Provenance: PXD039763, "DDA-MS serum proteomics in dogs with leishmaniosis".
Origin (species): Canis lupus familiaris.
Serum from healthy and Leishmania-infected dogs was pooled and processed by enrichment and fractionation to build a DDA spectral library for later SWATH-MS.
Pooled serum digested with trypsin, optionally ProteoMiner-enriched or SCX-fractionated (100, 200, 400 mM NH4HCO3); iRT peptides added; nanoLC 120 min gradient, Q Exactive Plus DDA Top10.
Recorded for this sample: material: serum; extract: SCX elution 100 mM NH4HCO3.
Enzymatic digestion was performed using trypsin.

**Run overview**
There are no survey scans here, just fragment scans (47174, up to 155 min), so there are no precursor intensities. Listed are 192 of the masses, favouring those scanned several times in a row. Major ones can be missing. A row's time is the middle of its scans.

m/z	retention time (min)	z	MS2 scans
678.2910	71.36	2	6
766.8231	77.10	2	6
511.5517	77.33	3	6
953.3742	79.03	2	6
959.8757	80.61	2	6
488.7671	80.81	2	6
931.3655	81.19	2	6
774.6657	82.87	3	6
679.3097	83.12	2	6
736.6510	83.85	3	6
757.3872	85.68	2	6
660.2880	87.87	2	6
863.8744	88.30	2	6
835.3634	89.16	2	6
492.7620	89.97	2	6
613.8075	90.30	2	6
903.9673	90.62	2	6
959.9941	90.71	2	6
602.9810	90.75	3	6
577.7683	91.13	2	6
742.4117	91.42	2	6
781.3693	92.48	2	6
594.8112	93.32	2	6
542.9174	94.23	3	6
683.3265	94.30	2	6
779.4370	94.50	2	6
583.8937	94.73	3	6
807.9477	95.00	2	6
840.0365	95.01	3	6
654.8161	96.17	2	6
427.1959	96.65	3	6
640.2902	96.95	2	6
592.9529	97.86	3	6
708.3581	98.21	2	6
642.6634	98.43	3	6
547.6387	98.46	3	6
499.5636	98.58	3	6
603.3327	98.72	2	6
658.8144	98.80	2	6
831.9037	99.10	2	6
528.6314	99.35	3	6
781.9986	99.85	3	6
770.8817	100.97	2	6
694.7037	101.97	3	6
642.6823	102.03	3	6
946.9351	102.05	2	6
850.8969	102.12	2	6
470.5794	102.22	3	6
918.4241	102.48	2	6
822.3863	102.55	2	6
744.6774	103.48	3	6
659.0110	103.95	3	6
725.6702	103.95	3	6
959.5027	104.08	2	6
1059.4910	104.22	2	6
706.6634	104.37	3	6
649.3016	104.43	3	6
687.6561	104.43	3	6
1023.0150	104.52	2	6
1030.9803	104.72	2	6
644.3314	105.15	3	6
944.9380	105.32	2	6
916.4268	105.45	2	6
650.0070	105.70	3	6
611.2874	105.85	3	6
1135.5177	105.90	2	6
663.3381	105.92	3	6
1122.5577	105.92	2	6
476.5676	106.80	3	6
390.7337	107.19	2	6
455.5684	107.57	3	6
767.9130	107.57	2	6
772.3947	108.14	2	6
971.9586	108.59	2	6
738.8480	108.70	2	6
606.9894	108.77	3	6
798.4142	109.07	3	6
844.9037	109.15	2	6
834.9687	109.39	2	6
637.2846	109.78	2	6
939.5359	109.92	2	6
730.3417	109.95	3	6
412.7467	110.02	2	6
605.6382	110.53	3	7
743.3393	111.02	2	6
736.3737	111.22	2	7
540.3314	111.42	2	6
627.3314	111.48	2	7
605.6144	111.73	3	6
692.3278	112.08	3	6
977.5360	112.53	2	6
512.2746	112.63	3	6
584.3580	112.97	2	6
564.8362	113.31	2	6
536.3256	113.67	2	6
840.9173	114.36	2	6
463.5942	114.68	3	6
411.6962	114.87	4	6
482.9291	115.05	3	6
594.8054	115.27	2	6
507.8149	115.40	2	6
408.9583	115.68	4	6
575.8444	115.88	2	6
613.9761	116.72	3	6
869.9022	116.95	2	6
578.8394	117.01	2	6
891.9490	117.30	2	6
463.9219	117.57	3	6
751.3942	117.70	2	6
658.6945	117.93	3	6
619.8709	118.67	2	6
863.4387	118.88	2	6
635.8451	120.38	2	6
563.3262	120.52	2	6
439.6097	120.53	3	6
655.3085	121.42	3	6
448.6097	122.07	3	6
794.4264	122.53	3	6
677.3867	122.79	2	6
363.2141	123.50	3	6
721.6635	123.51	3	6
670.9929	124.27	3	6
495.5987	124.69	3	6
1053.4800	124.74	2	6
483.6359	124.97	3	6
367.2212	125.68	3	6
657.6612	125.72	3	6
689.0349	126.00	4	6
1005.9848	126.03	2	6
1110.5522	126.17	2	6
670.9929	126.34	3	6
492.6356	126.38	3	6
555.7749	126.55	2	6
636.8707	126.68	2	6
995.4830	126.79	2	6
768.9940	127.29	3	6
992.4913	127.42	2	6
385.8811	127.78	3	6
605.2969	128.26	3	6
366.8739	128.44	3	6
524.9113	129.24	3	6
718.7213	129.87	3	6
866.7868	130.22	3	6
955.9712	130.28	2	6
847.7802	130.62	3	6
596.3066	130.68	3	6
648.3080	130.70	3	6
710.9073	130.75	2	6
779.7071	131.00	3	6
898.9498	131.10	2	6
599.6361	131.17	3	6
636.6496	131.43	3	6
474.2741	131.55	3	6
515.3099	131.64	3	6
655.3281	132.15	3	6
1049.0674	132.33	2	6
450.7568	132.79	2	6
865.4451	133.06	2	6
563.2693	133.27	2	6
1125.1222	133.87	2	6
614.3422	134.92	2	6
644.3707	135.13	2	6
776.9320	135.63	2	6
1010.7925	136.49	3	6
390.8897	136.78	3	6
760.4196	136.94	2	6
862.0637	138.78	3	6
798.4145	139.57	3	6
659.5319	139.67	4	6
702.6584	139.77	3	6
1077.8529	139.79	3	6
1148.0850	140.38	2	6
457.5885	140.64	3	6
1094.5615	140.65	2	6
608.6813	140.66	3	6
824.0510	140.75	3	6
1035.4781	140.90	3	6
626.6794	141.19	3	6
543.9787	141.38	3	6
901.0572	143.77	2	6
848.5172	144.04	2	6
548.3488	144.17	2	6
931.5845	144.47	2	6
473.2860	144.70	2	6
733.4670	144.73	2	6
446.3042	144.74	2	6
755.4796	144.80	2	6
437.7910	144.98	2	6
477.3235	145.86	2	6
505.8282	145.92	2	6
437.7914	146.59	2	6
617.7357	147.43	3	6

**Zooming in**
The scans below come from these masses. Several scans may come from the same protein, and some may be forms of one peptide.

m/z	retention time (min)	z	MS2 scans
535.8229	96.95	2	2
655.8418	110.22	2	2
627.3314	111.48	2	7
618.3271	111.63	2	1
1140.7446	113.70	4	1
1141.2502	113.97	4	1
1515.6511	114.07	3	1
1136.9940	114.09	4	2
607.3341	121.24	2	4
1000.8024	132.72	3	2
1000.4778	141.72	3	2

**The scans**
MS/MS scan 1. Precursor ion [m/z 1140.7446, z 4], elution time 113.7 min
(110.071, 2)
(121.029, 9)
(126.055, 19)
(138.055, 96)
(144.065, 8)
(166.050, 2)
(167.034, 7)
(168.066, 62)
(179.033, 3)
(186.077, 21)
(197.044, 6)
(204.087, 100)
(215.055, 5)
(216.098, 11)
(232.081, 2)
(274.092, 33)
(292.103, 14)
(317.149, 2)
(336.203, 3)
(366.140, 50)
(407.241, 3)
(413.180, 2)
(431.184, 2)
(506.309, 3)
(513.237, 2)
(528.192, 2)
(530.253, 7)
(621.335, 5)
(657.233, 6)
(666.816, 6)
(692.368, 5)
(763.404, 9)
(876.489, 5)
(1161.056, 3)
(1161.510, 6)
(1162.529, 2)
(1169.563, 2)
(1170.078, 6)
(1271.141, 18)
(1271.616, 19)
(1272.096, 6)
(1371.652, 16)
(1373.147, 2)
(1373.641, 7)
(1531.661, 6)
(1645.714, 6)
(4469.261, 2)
Leading candidate: VVHAVDAALTAFNAQSNGSYFR, glycosylated (about 2222 Da of glycan, composition uncertain)
Posterior probability: 0.90
From: Alpha-2-HS-glycoprotein (AHSG, A0A8C0P2U0)
Matched peaks: 110.071 -> Imm-H, 138.055 -> HexNAc fragment, 144.065 -> HexNAc fragment, 168.066 -> HexNAc-2H2O, 186.077 -> HexNAc-H2O, 204.087 -> HexNAc, 216.098 -> QS internal, 274.092 -> NeuAc-H2O, 292.103 -> NeuAc, 336.203 -> b3, 366.140 -> HexHexNAc, 407.241 -> b4, 506.309 -> b5, 528.192 -> Hex2HexNAc, 621.335 -> b6, 657.233 -> HexHexNAcNeuAc, 692.368 -> b7, 763.404 -> b8, 876.489 -> b9, 1169.563 -> Y0++, 1271.141 -> Y1++

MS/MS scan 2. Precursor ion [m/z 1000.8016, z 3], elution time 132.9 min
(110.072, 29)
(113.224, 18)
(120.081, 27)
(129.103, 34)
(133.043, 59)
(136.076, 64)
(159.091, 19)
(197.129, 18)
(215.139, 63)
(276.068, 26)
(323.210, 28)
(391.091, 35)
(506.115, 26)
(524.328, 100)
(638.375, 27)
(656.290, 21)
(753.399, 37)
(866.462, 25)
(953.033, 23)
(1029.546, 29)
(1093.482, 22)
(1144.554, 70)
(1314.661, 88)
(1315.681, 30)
Leading candidate: ELDC[Carbamidomethyl]DDPETEQAALVAVDYIN[Deamidated]NHVLR
Posterior probability: 0.45
Runners-up: ELDC[Carbamidomethyl]DDPETEQAALVAVDYINN[Deamidated]HVLR - 0.15
From: Alpha-2-HS-glycoprotein (AHSG, A0A8C0P2U0), if the peptide is right
Matched peaks for the leading candidate: 110.072 -> Imm-H, 133.043 -> Imm-C(cam), 136.076 -> Imm-Y, 215.139 -> a2, 391.091 -> DC[Carbamidomethyl]D internal, 506.115 -> DC[Carbamidomethyl]DD internal, 524.328 -> y4, 638.375 -> y5, 656.290 -> PETEQA internal, 753.399 -> y6, 1029.546 -> y8, 1144.554 -> y9, 1314.661 -> y11

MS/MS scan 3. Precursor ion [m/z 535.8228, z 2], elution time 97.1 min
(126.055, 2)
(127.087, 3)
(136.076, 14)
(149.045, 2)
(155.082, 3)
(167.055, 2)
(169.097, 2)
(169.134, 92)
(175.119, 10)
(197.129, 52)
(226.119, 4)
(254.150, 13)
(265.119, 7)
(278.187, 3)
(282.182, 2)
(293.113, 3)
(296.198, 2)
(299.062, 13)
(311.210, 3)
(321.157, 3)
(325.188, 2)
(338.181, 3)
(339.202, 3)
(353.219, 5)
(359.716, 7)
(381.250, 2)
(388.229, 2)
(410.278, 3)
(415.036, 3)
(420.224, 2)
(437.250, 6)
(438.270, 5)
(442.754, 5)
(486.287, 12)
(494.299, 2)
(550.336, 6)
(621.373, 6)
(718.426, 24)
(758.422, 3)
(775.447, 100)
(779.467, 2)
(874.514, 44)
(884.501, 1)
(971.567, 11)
Leading candidate: VPVGPALVYR
Posterior probability: 0.99
From: Alpha-2-HS-glycoprotein (AHSG, A0A8C0P2U0)
Matched peaks: 127.087 -> GP-CO internal, 136.076 -> Imm-Y, 155.082 -> GP internal, 169.097 -> PA internal, 169.134 -> a2, 175.119 -> y1, 197.129 -> b2, 226.119 -> GPA internal, 254.150 -> PVG internal, 278.187 -> b3-H2O, 282.182 -> PAL internal, 296.198 -> b3, 321.157 -> y2-NH3, 325.188 -> VGPA internal, 338.181 -> y2, 339.202 -> GPAL internal, 353.219 -> b4, 359.716 -> y6++, 381.250 -> PALV internal, 388.229 -> y7++, 420.224 -> y3-NH3, 437.250 -> y3, 486.287 -> y9++, 550.336 -> y4, 621.373 -> y5, 718.426 -> y6, 758.422 -> y7-NH3, 775.447 -> y7, 874.514 -> y8, 971.567 -> y9

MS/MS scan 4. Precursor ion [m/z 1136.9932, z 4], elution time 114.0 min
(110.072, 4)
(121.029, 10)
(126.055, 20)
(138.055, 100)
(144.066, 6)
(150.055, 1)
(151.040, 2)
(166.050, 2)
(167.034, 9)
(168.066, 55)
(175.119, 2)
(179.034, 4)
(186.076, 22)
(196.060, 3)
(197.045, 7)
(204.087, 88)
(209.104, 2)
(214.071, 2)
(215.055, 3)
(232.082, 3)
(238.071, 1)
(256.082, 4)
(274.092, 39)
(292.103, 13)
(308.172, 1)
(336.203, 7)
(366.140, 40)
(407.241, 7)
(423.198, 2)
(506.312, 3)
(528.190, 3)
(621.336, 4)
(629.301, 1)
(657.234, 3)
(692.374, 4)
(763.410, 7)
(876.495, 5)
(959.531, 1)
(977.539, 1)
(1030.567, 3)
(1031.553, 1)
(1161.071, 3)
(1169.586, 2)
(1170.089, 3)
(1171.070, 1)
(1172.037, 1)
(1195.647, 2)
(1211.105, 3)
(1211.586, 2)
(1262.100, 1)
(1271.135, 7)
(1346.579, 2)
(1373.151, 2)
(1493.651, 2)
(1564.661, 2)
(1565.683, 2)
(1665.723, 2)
Leading candidate: unassigned

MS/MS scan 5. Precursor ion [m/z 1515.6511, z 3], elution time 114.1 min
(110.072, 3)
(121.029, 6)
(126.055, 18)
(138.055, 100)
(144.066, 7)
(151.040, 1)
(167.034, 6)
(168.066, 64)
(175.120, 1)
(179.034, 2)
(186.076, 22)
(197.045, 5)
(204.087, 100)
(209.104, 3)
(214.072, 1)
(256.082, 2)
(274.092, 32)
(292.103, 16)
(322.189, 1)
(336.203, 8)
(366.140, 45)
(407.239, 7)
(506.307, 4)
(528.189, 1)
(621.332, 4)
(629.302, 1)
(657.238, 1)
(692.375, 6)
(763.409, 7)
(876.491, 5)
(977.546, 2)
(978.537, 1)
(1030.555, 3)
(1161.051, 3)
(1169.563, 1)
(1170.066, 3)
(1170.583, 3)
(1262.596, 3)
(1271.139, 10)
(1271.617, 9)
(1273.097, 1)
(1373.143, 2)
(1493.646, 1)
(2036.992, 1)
Leading candidate: VVHAVDAALTAFNAQSN[Glycan:HexNAc4Hex5NeuAc2]GSYFR via the M+2 peak
Posterior probability: 0.90
From: Alpha-2-HS-glycoprotein (AHSG, A0A8C0P2U0)
Matched peaks: 110.072 -> Imm-H, 138.055 -> HexNAc fragment, 144.066 -> HexNAc fragment, 168.066 -> HexNAc-2H2O, 175.120 -> y1, 186.076 -> HexNAc-H2O, 204.087 -> HexNAc, 209.104 -> HA internal, 274.092 -> NeuAc-H2O, 292.103 -> NeuAc, 322.189 -> y2, 336.203 -> b3, 366.140 -> HexHexNAc, 407.239 -> b4, 506.307 -> b5, 528.189 -> Hex2HexNAc, 621.332 -> b6, 629.302 -> y5, 657.238 -> HexHexNAcNeuAc, 692.375 -> b7, 763.409 -> b8, 876.491 -> b9, 977.546 -> b10, 1030.555 -> b11-H2O, 1169.563 -> Y0++, 1170.066 -> Y0++ 13C, 1271.139 -> Y1++

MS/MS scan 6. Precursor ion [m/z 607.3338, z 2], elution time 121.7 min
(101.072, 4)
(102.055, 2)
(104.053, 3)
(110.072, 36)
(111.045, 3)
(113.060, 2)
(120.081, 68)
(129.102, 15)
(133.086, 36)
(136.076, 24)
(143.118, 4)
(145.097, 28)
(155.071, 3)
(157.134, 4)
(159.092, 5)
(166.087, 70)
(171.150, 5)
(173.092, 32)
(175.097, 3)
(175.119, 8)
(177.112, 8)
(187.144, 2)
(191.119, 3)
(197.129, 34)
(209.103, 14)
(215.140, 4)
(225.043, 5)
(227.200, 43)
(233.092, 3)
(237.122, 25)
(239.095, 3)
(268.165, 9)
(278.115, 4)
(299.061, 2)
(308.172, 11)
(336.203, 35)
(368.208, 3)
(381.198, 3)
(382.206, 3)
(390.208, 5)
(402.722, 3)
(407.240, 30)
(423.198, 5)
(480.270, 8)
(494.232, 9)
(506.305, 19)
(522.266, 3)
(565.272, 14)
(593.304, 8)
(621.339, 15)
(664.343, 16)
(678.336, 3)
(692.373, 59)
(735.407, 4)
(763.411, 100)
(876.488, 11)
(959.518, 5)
Leading candidate: VVHAVDAALTAF
Posterior probability: 0.99
From: Alpha-2-HS-glycoprotein (AHSG, A0A8C0P2U0)
Matched peaks: 110.072 -> Imm-H, 120.081 -> Imm-F, 145.097 -> TA-CO internal, 166.087 -> y1, 171.150 -> a2, 173.092 -> TA internal, 187.144 -> LT-CO internal, 197.129 -> LT-H2O internal, 209.103 -> HA internal, 215.140 -> LT internal, 237.122 -> y2, 308.172 -> VHA internal, 336.203 -> b3, 382.206 -> b8++, 407.240 -> b4, 423.198 -> HAVD internal, 480.270 -> b10-H2O++, 506.305 -> b5, 621.339 -> b6, 692.373 -> b7, 763.411 -> b8, 876.488 -> b9, 959.518 -> b10-H2O

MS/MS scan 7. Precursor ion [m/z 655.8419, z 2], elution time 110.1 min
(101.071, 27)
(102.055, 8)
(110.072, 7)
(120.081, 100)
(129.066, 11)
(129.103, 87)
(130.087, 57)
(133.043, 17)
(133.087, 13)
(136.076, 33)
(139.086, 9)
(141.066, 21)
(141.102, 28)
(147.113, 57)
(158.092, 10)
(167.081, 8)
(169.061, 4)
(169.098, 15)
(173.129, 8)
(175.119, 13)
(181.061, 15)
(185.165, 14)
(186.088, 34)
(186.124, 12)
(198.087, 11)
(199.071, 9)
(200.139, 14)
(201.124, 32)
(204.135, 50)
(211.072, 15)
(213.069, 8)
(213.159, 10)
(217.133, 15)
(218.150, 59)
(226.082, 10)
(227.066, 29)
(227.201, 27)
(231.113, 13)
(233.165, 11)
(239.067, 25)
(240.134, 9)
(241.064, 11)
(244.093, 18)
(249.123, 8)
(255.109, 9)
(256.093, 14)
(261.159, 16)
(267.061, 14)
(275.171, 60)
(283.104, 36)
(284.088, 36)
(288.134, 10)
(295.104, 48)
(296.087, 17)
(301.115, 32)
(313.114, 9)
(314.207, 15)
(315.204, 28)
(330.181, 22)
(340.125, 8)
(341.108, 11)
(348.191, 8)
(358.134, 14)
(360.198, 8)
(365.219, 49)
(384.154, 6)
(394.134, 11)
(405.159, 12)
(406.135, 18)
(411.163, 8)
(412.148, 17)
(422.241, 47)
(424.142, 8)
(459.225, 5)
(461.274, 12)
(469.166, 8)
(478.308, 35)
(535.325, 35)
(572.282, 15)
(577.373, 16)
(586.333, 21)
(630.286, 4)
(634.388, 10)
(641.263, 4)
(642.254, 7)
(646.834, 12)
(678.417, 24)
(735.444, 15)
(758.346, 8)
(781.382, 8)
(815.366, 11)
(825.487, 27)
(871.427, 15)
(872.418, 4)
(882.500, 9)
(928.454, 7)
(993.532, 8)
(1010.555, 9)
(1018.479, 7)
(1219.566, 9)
Leading candidate: [Carbamidomethyl]-QDGQFTVLFAK
Posterior probability: 0.40
Runners-up: QD[Carbamidomethyl]GQFTVLFAK - 0.20
From: Alpha-2-HS-glycoprotein (AHSG, A0A8C0P2U0), if the peptide is right
Matched peaks for the leading candidate: 101.071 -> Imm-Q, 120.081 -> Imm-F, 129.103 -> y1-H2O, 130.087 -> y1-NH3, 147.113 -> y1, 158.092 -> a1, 186.088 -> b1, 200.139 -> y2-H2O, 201.124 -> y2-NH3, 218.150 -> y2, 283.104 -> b2-H2O, 284.088 -> b2-NH3, 301.115 -> b2, 314.207 -> TVL internal, 340.125 -> b3-H2O, 341.108 -> b3-NH3, 348.191 -> y3-NH3, 358.134 -> b3, 365.219 -> y3, 461.274 -> y4-NH3, 469.166 -> b4-NH3, 478.308 -> y4, 577.373 -> y5, 646.834 -> precursor-H2O++, 678.417 -> y6, 815.366 -> b7-H2O, 825.487 -> y7, 928.454 -> b8-H2O, 993.532 -> y9-NH3

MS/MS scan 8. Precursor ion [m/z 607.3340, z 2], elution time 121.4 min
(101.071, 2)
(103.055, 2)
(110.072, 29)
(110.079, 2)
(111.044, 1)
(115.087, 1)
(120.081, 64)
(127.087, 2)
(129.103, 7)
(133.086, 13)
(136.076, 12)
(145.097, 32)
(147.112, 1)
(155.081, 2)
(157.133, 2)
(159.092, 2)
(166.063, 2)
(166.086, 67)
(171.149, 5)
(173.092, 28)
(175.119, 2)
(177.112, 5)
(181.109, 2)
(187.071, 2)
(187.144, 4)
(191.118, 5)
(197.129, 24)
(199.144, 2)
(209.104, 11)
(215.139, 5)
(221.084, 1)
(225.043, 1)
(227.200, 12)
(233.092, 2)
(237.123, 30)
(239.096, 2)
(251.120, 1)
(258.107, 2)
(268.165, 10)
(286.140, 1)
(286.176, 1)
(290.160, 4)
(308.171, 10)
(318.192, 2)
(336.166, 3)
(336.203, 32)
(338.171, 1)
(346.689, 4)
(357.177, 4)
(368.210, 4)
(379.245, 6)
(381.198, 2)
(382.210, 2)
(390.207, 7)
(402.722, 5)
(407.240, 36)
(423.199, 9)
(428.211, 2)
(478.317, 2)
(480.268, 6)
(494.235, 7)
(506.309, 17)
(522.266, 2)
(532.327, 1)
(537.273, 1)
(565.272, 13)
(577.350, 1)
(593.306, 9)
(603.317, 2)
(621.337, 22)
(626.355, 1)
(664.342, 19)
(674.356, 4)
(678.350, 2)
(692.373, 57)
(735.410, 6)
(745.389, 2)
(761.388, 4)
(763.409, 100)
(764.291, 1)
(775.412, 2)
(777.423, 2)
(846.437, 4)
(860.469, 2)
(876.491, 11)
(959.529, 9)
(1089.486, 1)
The same precursor as scan 6 and at about the same time. Recurring here: that scan's b5, b6, b7, b8, b8++, b9, y1 and y2.
Leading candidate: VVHAVDAALTAF
Posterior probability: 0.99
From: Alpha-2-HS-glycoprotein (AHSG, A0A8C0P2U0)
Matched peaks: 110.072 -> Imm-H, 120.081 -> Imm-F, 145.097 -> TA-CO internal, 155.081 -> TA-H2O internal, 166.086 -> y1, 171.149 -> a2, 173.092 -> TA internal, 181.109 -> HA-CO internal, 187.071 -> DA internal, 187.144 -> LT-CO internal, 197.129 -> LT-H2O internal, 199.144 -> b2, 209.104 -> HA internal, 215.139 -> LT internal, 237.123 -> y2, 258.107 -> DAA internal, 268.165 -> ALT-H2O internal, 286.140 -> AVD internal, 286.176 -> ALT internal, 308.171 -> VHA internal, 318.192 -> b3-H2O, 336.203 -> b3, 338.171 -> y3, 346.689 -> b7++, 357.177 -> AVDA internal, 379.245 -> a4, 382.210 -> b8++, 407.240 -> b4, 423.199 -> HAVD internal, 478.317 -> a5, 480.268 -> b10-H2O++, 506.309 -> b5, 621.337 -> b6, 674.356 -> b7-H2O, 692.373 -> b7, 735.410 -> a8, 763.409 -> b8, 876.491 -> b9, 959.529 -> b10-H2O

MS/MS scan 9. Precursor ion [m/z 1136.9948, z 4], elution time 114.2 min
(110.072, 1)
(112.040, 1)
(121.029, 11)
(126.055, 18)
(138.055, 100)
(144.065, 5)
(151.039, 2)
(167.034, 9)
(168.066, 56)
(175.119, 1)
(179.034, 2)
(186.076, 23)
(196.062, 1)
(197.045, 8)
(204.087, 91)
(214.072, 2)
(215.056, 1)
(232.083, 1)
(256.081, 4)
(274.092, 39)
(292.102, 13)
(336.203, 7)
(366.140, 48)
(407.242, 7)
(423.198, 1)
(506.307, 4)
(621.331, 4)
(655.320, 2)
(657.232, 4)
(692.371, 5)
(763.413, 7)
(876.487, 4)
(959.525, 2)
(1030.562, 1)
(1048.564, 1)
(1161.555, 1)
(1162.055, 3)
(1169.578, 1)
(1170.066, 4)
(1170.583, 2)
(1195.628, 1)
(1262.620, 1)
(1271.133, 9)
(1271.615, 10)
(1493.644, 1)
Leading candidate: VVHAVDAALTAFNAQSN[Glycan:HexNAc4Hex5NeuAc2]GSYFR via the M+2 peak
Posterior probability: 0.90
From: Alpha-2-HS-glycoprotein (AHSG, A0A8C0P2U0)
Matched peaks: 110.072 -> Imm-H, 138.055 -> HexNAc fragment, 144.065 -> HexNAc fragment, 168.066 -> HexNAc-2H2O, 175.119 -> y1, 186.076 -> HexNAc-H2O, 204.087 -> HexNAc, 274.092 -> NeuAc-H2O, 292.102 -> NeuAc, 336.203 -> b3, 366.140 -> HexHexNAc, 407.242 -> b4, 423.198 -> HAVD internal, 506.307 -> b5, 621.331 -> b6, 657.232 -> HexHexNAcNeuAc, 692.371 -> b7, 763.413 -> b8, 876.487 -> b9, 959.525 -> b10-H2O, 1030.562 -> b11-H2O, 1048.564 -> b11, 1169.578 -> Y0++, 1195.628 -> b12, 1271.133 -> Y1++

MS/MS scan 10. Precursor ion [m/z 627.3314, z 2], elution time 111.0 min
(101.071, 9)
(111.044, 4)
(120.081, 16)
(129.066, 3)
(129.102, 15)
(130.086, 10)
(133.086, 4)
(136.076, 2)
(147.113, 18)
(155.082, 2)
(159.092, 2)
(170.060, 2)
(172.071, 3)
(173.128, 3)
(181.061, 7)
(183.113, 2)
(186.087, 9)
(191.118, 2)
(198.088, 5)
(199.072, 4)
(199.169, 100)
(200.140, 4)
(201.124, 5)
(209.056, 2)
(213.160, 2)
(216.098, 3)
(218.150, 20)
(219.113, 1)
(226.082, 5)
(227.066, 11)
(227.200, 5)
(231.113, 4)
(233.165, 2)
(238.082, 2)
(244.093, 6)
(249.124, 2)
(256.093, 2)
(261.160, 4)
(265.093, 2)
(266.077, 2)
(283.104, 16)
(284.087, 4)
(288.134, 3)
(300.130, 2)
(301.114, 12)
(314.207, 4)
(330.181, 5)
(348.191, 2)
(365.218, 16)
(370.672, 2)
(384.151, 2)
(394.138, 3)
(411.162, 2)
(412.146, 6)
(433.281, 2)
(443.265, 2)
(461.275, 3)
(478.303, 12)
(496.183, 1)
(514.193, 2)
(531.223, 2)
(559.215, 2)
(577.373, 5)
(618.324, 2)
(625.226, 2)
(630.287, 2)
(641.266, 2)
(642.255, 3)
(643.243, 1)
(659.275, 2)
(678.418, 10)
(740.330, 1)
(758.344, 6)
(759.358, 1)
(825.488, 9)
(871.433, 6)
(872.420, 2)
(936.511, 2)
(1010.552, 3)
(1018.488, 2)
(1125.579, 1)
Leading candidate: QDGQFTVLFAK
Posterior probability: 0.99
From: Alpha-2-HS-glycoprotein (AHSG, A0A8C0P2U0)
Matched peaks: 101.071 -> a1, 120.081 -> Imm-F, 129.102 -> y1-H2O, 130.086 -> y1-NH3, 147.113 -> y1, 186.087 -> GQ internal, 191.118 -> FA-CO internal, 200.140 -> y2-H2O, 201.124 -> y2-NH3, 213.160 -> VL internal, 216.098 -> a2, 218.150 -> y2, 219.113 -> FA internal, 226.082 -> b2-H2O, 227.066 -> b2-NH3, 231.113 -> FT-H2O internal, 233.165 -> LF-CO internal, 244.093 -> b2, 249.124 -> FT internal, 261.160 -> LF internal, 283.104 -> b3-H2O, 284.087 -> b3-NH3, 301.114 -> b3, 314.207 -> TVL internal, 348.191 -> y3-NH3, 365.218 -> y3, 411.162 -> b4-H2O, 412.146 -> b4-NH3, 461.275 -> y4-NH3, 478.303 -> y4, 559.215 -> b5-NH3, 577.373 -> y5, 618.324 -> precursor-H2O++, 659.275 -> b6-H2O, 678.418 -> y6, 758.344 -> b7-H2O, 825.488 -> y7, 871.433 -> b8-H2O, 872.420 -> b8-NH3, 936.511 -> y8-NH3

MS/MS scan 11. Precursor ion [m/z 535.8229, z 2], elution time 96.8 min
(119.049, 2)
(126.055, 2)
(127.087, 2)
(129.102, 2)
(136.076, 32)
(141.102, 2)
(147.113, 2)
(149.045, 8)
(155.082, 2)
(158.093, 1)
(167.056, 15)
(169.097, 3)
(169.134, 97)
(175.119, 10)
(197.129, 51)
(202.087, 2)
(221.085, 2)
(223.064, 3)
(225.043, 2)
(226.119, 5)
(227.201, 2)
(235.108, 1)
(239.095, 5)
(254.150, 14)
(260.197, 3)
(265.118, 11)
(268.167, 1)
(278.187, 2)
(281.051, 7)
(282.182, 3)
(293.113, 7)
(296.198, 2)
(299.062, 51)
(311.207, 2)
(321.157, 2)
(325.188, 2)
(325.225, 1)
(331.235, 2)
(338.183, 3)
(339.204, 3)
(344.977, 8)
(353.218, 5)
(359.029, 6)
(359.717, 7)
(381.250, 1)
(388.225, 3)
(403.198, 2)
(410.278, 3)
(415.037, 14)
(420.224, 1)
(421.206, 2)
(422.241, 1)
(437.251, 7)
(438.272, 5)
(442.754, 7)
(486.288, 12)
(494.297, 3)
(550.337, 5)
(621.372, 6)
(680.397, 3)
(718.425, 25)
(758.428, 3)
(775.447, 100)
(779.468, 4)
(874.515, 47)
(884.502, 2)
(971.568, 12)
Same precursor as scan 3 and at about the same time. Shared peaks include that scan's y5, y6, y6++, y7, y7++, y8, y9 and y9++.
Leading candidate: VPVGPALVYR
Posterior probability: 0.99
From: Alpha-2-HS-glycoprotein (AHSG, A0A8C0P2U0)
Matched peaks: 127.087 -> GP-CO internal, 136.076 -> Imm-Y, 141.102 -> PA-CO internal, 155.082 -> GP internal, 158.093 -> y1-NH3, 169.097 -> PA internal, 169.134 -> a2, 175.119 -> y1, 197.129 -> b2, 226.119 -> GPA internal, 254.150 -> PVG internal, 278.187 -> b3-H2O, 282.182 -> PAL internal, 296.198 -> b3, 321.157 -> y2-NH3, 325.188 -> VGPA internal, 325.225 -> a4, 338.183 -> y2, 339.204 -> GPAL internal, 353.218 -> b4, 359.717 -> y6++, 381.250 -> PALV internal, 388.225 -> y7++, 420.224 -> y3-NH3, 422.241 -> PVGPA internal, 437.251 -> y3, 486.288 -> y9++, 550.337 -> y4, 621.372 -> y5, 718.425 -> y6, 775.447 -> y7, 874.515 -> y8, 971.568 -> y9

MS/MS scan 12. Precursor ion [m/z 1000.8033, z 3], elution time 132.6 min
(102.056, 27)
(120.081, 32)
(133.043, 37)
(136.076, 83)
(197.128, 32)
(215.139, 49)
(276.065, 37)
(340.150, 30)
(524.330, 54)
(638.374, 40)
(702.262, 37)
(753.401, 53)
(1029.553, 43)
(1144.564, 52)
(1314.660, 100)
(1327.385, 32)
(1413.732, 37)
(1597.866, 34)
Leading candidate: ELDC[Carbamidomethyl]DDPETEQAALVAVDYIN[Deamidated]NHVLR
Posterior probability: 0.75
Runners-up: ELDC[Carbamidomethyl]DDPETEQAALVAVDYINN[Deamidated]HVLR - 0.15
From: Alpha-2-HS-glycoprotein (AHSG, A0A8C0P2U0)
Matched peaks for the leading candidate: 102.056 -> a1, 133.043 -> Imm-C(cam), 136.076 -> Imm-Y, 215.139 -> a2, 276.065 -> DC[Carbamidomethyl] internal, 340.150 -> b3-H2O, 524.330 -> y4, 638.374 -> y5, 753.401 -> y6, 1029.553 -> y8, 1144.564 -> y9, 1314.660 -> y11, 1413.732 -> y12, 1597.866 -> y14

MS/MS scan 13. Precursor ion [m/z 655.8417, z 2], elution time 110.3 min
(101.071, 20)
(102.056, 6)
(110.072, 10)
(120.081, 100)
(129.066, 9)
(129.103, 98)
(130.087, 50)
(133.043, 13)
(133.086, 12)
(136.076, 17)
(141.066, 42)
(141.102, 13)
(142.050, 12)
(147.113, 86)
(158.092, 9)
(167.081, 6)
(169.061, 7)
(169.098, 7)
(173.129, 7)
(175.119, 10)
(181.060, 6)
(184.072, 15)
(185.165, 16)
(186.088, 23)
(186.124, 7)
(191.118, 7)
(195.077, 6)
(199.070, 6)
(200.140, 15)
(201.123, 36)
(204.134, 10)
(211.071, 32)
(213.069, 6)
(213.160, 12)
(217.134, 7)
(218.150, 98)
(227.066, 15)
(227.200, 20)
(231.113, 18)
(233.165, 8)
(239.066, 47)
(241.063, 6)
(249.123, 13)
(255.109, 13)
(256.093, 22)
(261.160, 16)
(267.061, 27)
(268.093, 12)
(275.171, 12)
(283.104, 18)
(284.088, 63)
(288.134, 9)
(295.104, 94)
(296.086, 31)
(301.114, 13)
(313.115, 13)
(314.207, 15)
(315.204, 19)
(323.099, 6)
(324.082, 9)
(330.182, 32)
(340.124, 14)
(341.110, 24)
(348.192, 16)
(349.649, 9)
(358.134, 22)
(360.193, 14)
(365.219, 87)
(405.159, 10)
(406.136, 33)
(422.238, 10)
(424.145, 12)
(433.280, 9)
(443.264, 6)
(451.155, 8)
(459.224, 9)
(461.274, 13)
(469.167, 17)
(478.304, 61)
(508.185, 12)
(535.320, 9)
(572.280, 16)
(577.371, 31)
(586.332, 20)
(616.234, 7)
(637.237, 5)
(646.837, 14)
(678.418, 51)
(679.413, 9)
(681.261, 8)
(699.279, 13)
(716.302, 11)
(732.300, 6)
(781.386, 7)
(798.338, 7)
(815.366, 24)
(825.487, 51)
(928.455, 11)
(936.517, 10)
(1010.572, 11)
Leading candidate: QD[Carbamidomethyl]GQFTVLFAK
Posterior probability: 0.45
Runners-up: [Carbamidomethyl]-QDGQFTVLFAK - 0.35
From: Alpha-2-HS-glycoprotein (AHSG, A0A8C0P2U0), if the peptide is right
Matched peaks for the leading candidate: 101.071 -> a1, 120.081 -> Imm-F, 129.103 -> y1-H2O, 130.087 -> y1-NH3, 147.113 -> y1, 158.092 -> GQ-CO internal, 185.165 -> VL-CO internal, 186.088 -> GQ internal, 200.140 -> y2-H2O, 201.123 -> y2-NH3, 213.160 -> VL internal, 218.150 -> y2, 231.113 -> FT-H2O internal, 233.165 -> LF-CO internal, 249.123 -> FT internal, 261.160 -> LF internal, 283.104 -> b2-H2O, 284.088 -> b2-NH3, 301.114 -> b2, 314.207 -> TVL internal, 340.124 -> b3-H2O, 341.110 -> b3-NH3, 348.192 -> y3-NH3, 358.134 -> b3, 365.219 -> y3, 461.274 -> y4-NH3, 469.167 -> b4-NH3, 478.304 -> y4, 577.371 -> y5, 616.234 -> b5-NH3, 646.837 -> precursor-H2O++, 678.418 -> y6, 716.302 -> b6-H2O, 815.366 -> b7-H2O, 825.487 -> y7, 928.455 -> b8-H2O, 936.517 -> y8-NH3, 1010.572 -> y9

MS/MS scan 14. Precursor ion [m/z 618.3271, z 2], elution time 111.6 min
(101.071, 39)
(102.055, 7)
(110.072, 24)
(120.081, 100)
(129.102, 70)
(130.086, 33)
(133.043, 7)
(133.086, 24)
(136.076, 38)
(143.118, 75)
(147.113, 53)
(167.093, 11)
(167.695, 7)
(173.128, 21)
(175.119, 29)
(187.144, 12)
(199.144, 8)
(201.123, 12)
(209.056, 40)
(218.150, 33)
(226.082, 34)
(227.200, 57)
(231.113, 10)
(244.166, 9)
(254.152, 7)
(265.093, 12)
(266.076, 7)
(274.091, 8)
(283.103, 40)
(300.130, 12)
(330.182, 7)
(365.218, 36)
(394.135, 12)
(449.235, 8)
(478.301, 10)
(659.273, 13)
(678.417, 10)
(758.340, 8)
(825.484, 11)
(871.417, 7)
Relative to scan 10, this peptide measures about 18.01 Da lighter. Shared peaks include that scan's y1, y2, y3, y4, y6 and y7. Shifted by that mass: that scan's b2 to 226.082, b3 to 283.103.
Leading candidate: QD[Dehydrated]GQFTVLFAK
Posterior probability: 0.85
From: Alpha-2-HS-glycoprotein (AHSG, A0A8C0P2U0)
Matched peaks: 101.071 -> a1, 120.081 -> Imm-F, 129.102 -> y1-H2O, 130.086 -> y1-NH3, 147.113 -> y1, 201.123 -> y2-NH3, 209.056 -> b2-NH3, 218.150 -> y2, 226.082 -> b2, 265.093 -> b3-H2O, 266.076 -> b3-NH3, 283.103 -> b3, 365.218 -> y3, 394.135 -> b4-NH3, 478.301 -> y4, 659.273 -> b6, 678.417 -> y6, 758.340 -> b7, 825.484 -> y7

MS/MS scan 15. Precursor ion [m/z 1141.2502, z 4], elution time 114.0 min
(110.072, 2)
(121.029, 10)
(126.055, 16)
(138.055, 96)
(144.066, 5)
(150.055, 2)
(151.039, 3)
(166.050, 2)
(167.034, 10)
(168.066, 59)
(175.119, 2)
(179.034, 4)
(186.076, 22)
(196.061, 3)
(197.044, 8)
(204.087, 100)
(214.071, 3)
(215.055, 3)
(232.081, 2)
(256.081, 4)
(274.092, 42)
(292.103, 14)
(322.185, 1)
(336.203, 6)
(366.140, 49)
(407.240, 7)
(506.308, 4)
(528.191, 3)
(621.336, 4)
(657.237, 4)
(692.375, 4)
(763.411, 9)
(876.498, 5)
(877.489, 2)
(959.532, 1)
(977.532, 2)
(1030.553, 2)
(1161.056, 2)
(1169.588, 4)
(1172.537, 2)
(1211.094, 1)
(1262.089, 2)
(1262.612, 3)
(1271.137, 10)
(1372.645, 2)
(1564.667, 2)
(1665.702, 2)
Leading candidate: not identified

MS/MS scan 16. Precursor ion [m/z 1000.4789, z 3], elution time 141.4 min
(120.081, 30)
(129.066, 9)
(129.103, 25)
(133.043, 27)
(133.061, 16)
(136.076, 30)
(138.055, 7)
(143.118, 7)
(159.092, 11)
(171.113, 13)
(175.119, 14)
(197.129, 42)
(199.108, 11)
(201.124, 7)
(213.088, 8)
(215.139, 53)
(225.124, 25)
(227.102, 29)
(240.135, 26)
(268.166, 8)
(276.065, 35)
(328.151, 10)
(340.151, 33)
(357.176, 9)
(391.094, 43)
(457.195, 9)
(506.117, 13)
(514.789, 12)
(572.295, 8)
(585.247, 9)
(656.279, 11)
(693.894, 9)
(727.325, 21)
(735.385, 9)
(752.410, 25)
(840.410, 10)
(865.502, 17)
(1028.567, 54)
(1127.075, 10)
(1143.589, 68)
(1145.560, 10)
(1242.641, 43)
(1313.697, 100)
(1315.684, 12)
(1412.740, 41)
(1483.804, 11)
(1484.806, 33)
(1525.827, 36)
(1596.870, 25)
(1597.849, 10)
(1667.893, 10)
Leading candidate: ELDC[Carbamidomethyl]DDPETEQAALVAVDYINNHVLR
Posterior probability: 0.90
From: Alpha-2-HS-glycoprotein (AHSG, A0A8C0P2U0)
Matched peaks: 133.043 -> Imm-C(cam), 136.076 -> Imm-Y, 143.118 -> VA-CO internal, 171.113 -> VA internal, 175.119 -> y1, 199.108 -> PE-CO internal, 213.088 -> DP internal, 215.139 -> a2, 225.124 -> b2-H2O, 227.102 -> PE internal, 276.065 -> DC[Carbamidomethyl] internal, 340.151 -> b3-H2O, 506.117 -> DC[Carbamidomethyl]DD internal, 514.789 -> y8++, 572.295 -> y9++, 585.247 -> PETEQ internal, 656.279 -> PETEQA internal, 735.385 -> y6-NH3, 752.410 -> y6, 865.502 -> y7, 1028.567 -> y8, 1143.589 -> y9, 1242.641 -> y10, 1313.697 -> y11, 1412.740 -> y12, 1525.827 -> y13, 1596.870 -> y14, 1667.893 -> y15

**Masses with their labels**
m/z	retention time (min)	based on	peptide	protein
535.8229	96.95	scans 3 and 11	VPVGPALVYR	AHSG
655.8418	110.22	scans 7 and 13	QD[Carbamidomethyl]GQFTVLFAK (only a guess)	AHSG, if the peptide is right
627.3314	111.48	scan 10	QDGQFTVLFAK	AHSG
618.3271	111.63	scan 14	QD[Dehydrated]GQFTVLFAK	AHSG
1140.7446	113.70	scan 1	VVHAVDAALTAFNAQSNGSYFR, glycosylated (about 2222 Da of glycan, composition uncertain)	AHSG
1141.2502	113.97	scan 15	unassigned	-
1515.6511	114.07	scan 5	VVHAVDAALTAFNAQSN[Glycan:HexNAc4Hex5NeuAc2]GSYFR via the M+2 peak	AHSG
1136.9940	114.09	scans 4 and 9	VVHAVDAALTAFNAQSN[Glycan:HexNAc4Hex5NeuAc2]GSYFR via the M+2 peak	AHSG
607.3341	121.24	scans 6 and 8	VVHAVDAALTAF	AHSG
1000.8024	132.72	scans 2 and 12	ELDC[Carbamidomethyl]DDPETEQAALVAVDYIN[Deamidated]NHVLR (site uncertain)	AHSG
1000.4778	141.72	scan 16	ELDC[Carbamidomethyl]DDPETEQAALVAVDYINNHVLR	AHSG

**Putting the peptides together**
- Scans 1, 3, 5, 6, 8, 9, 10, 11, 12, 14 and 16: 5 peptides of Alpha-2-HS-glycoprotein (AHSG, A0A8C0P2U0). These scans cover residues 19-54, 121-131 and 160-181 of its 365 residues. Scans 2, 7 and 13 may belong here too.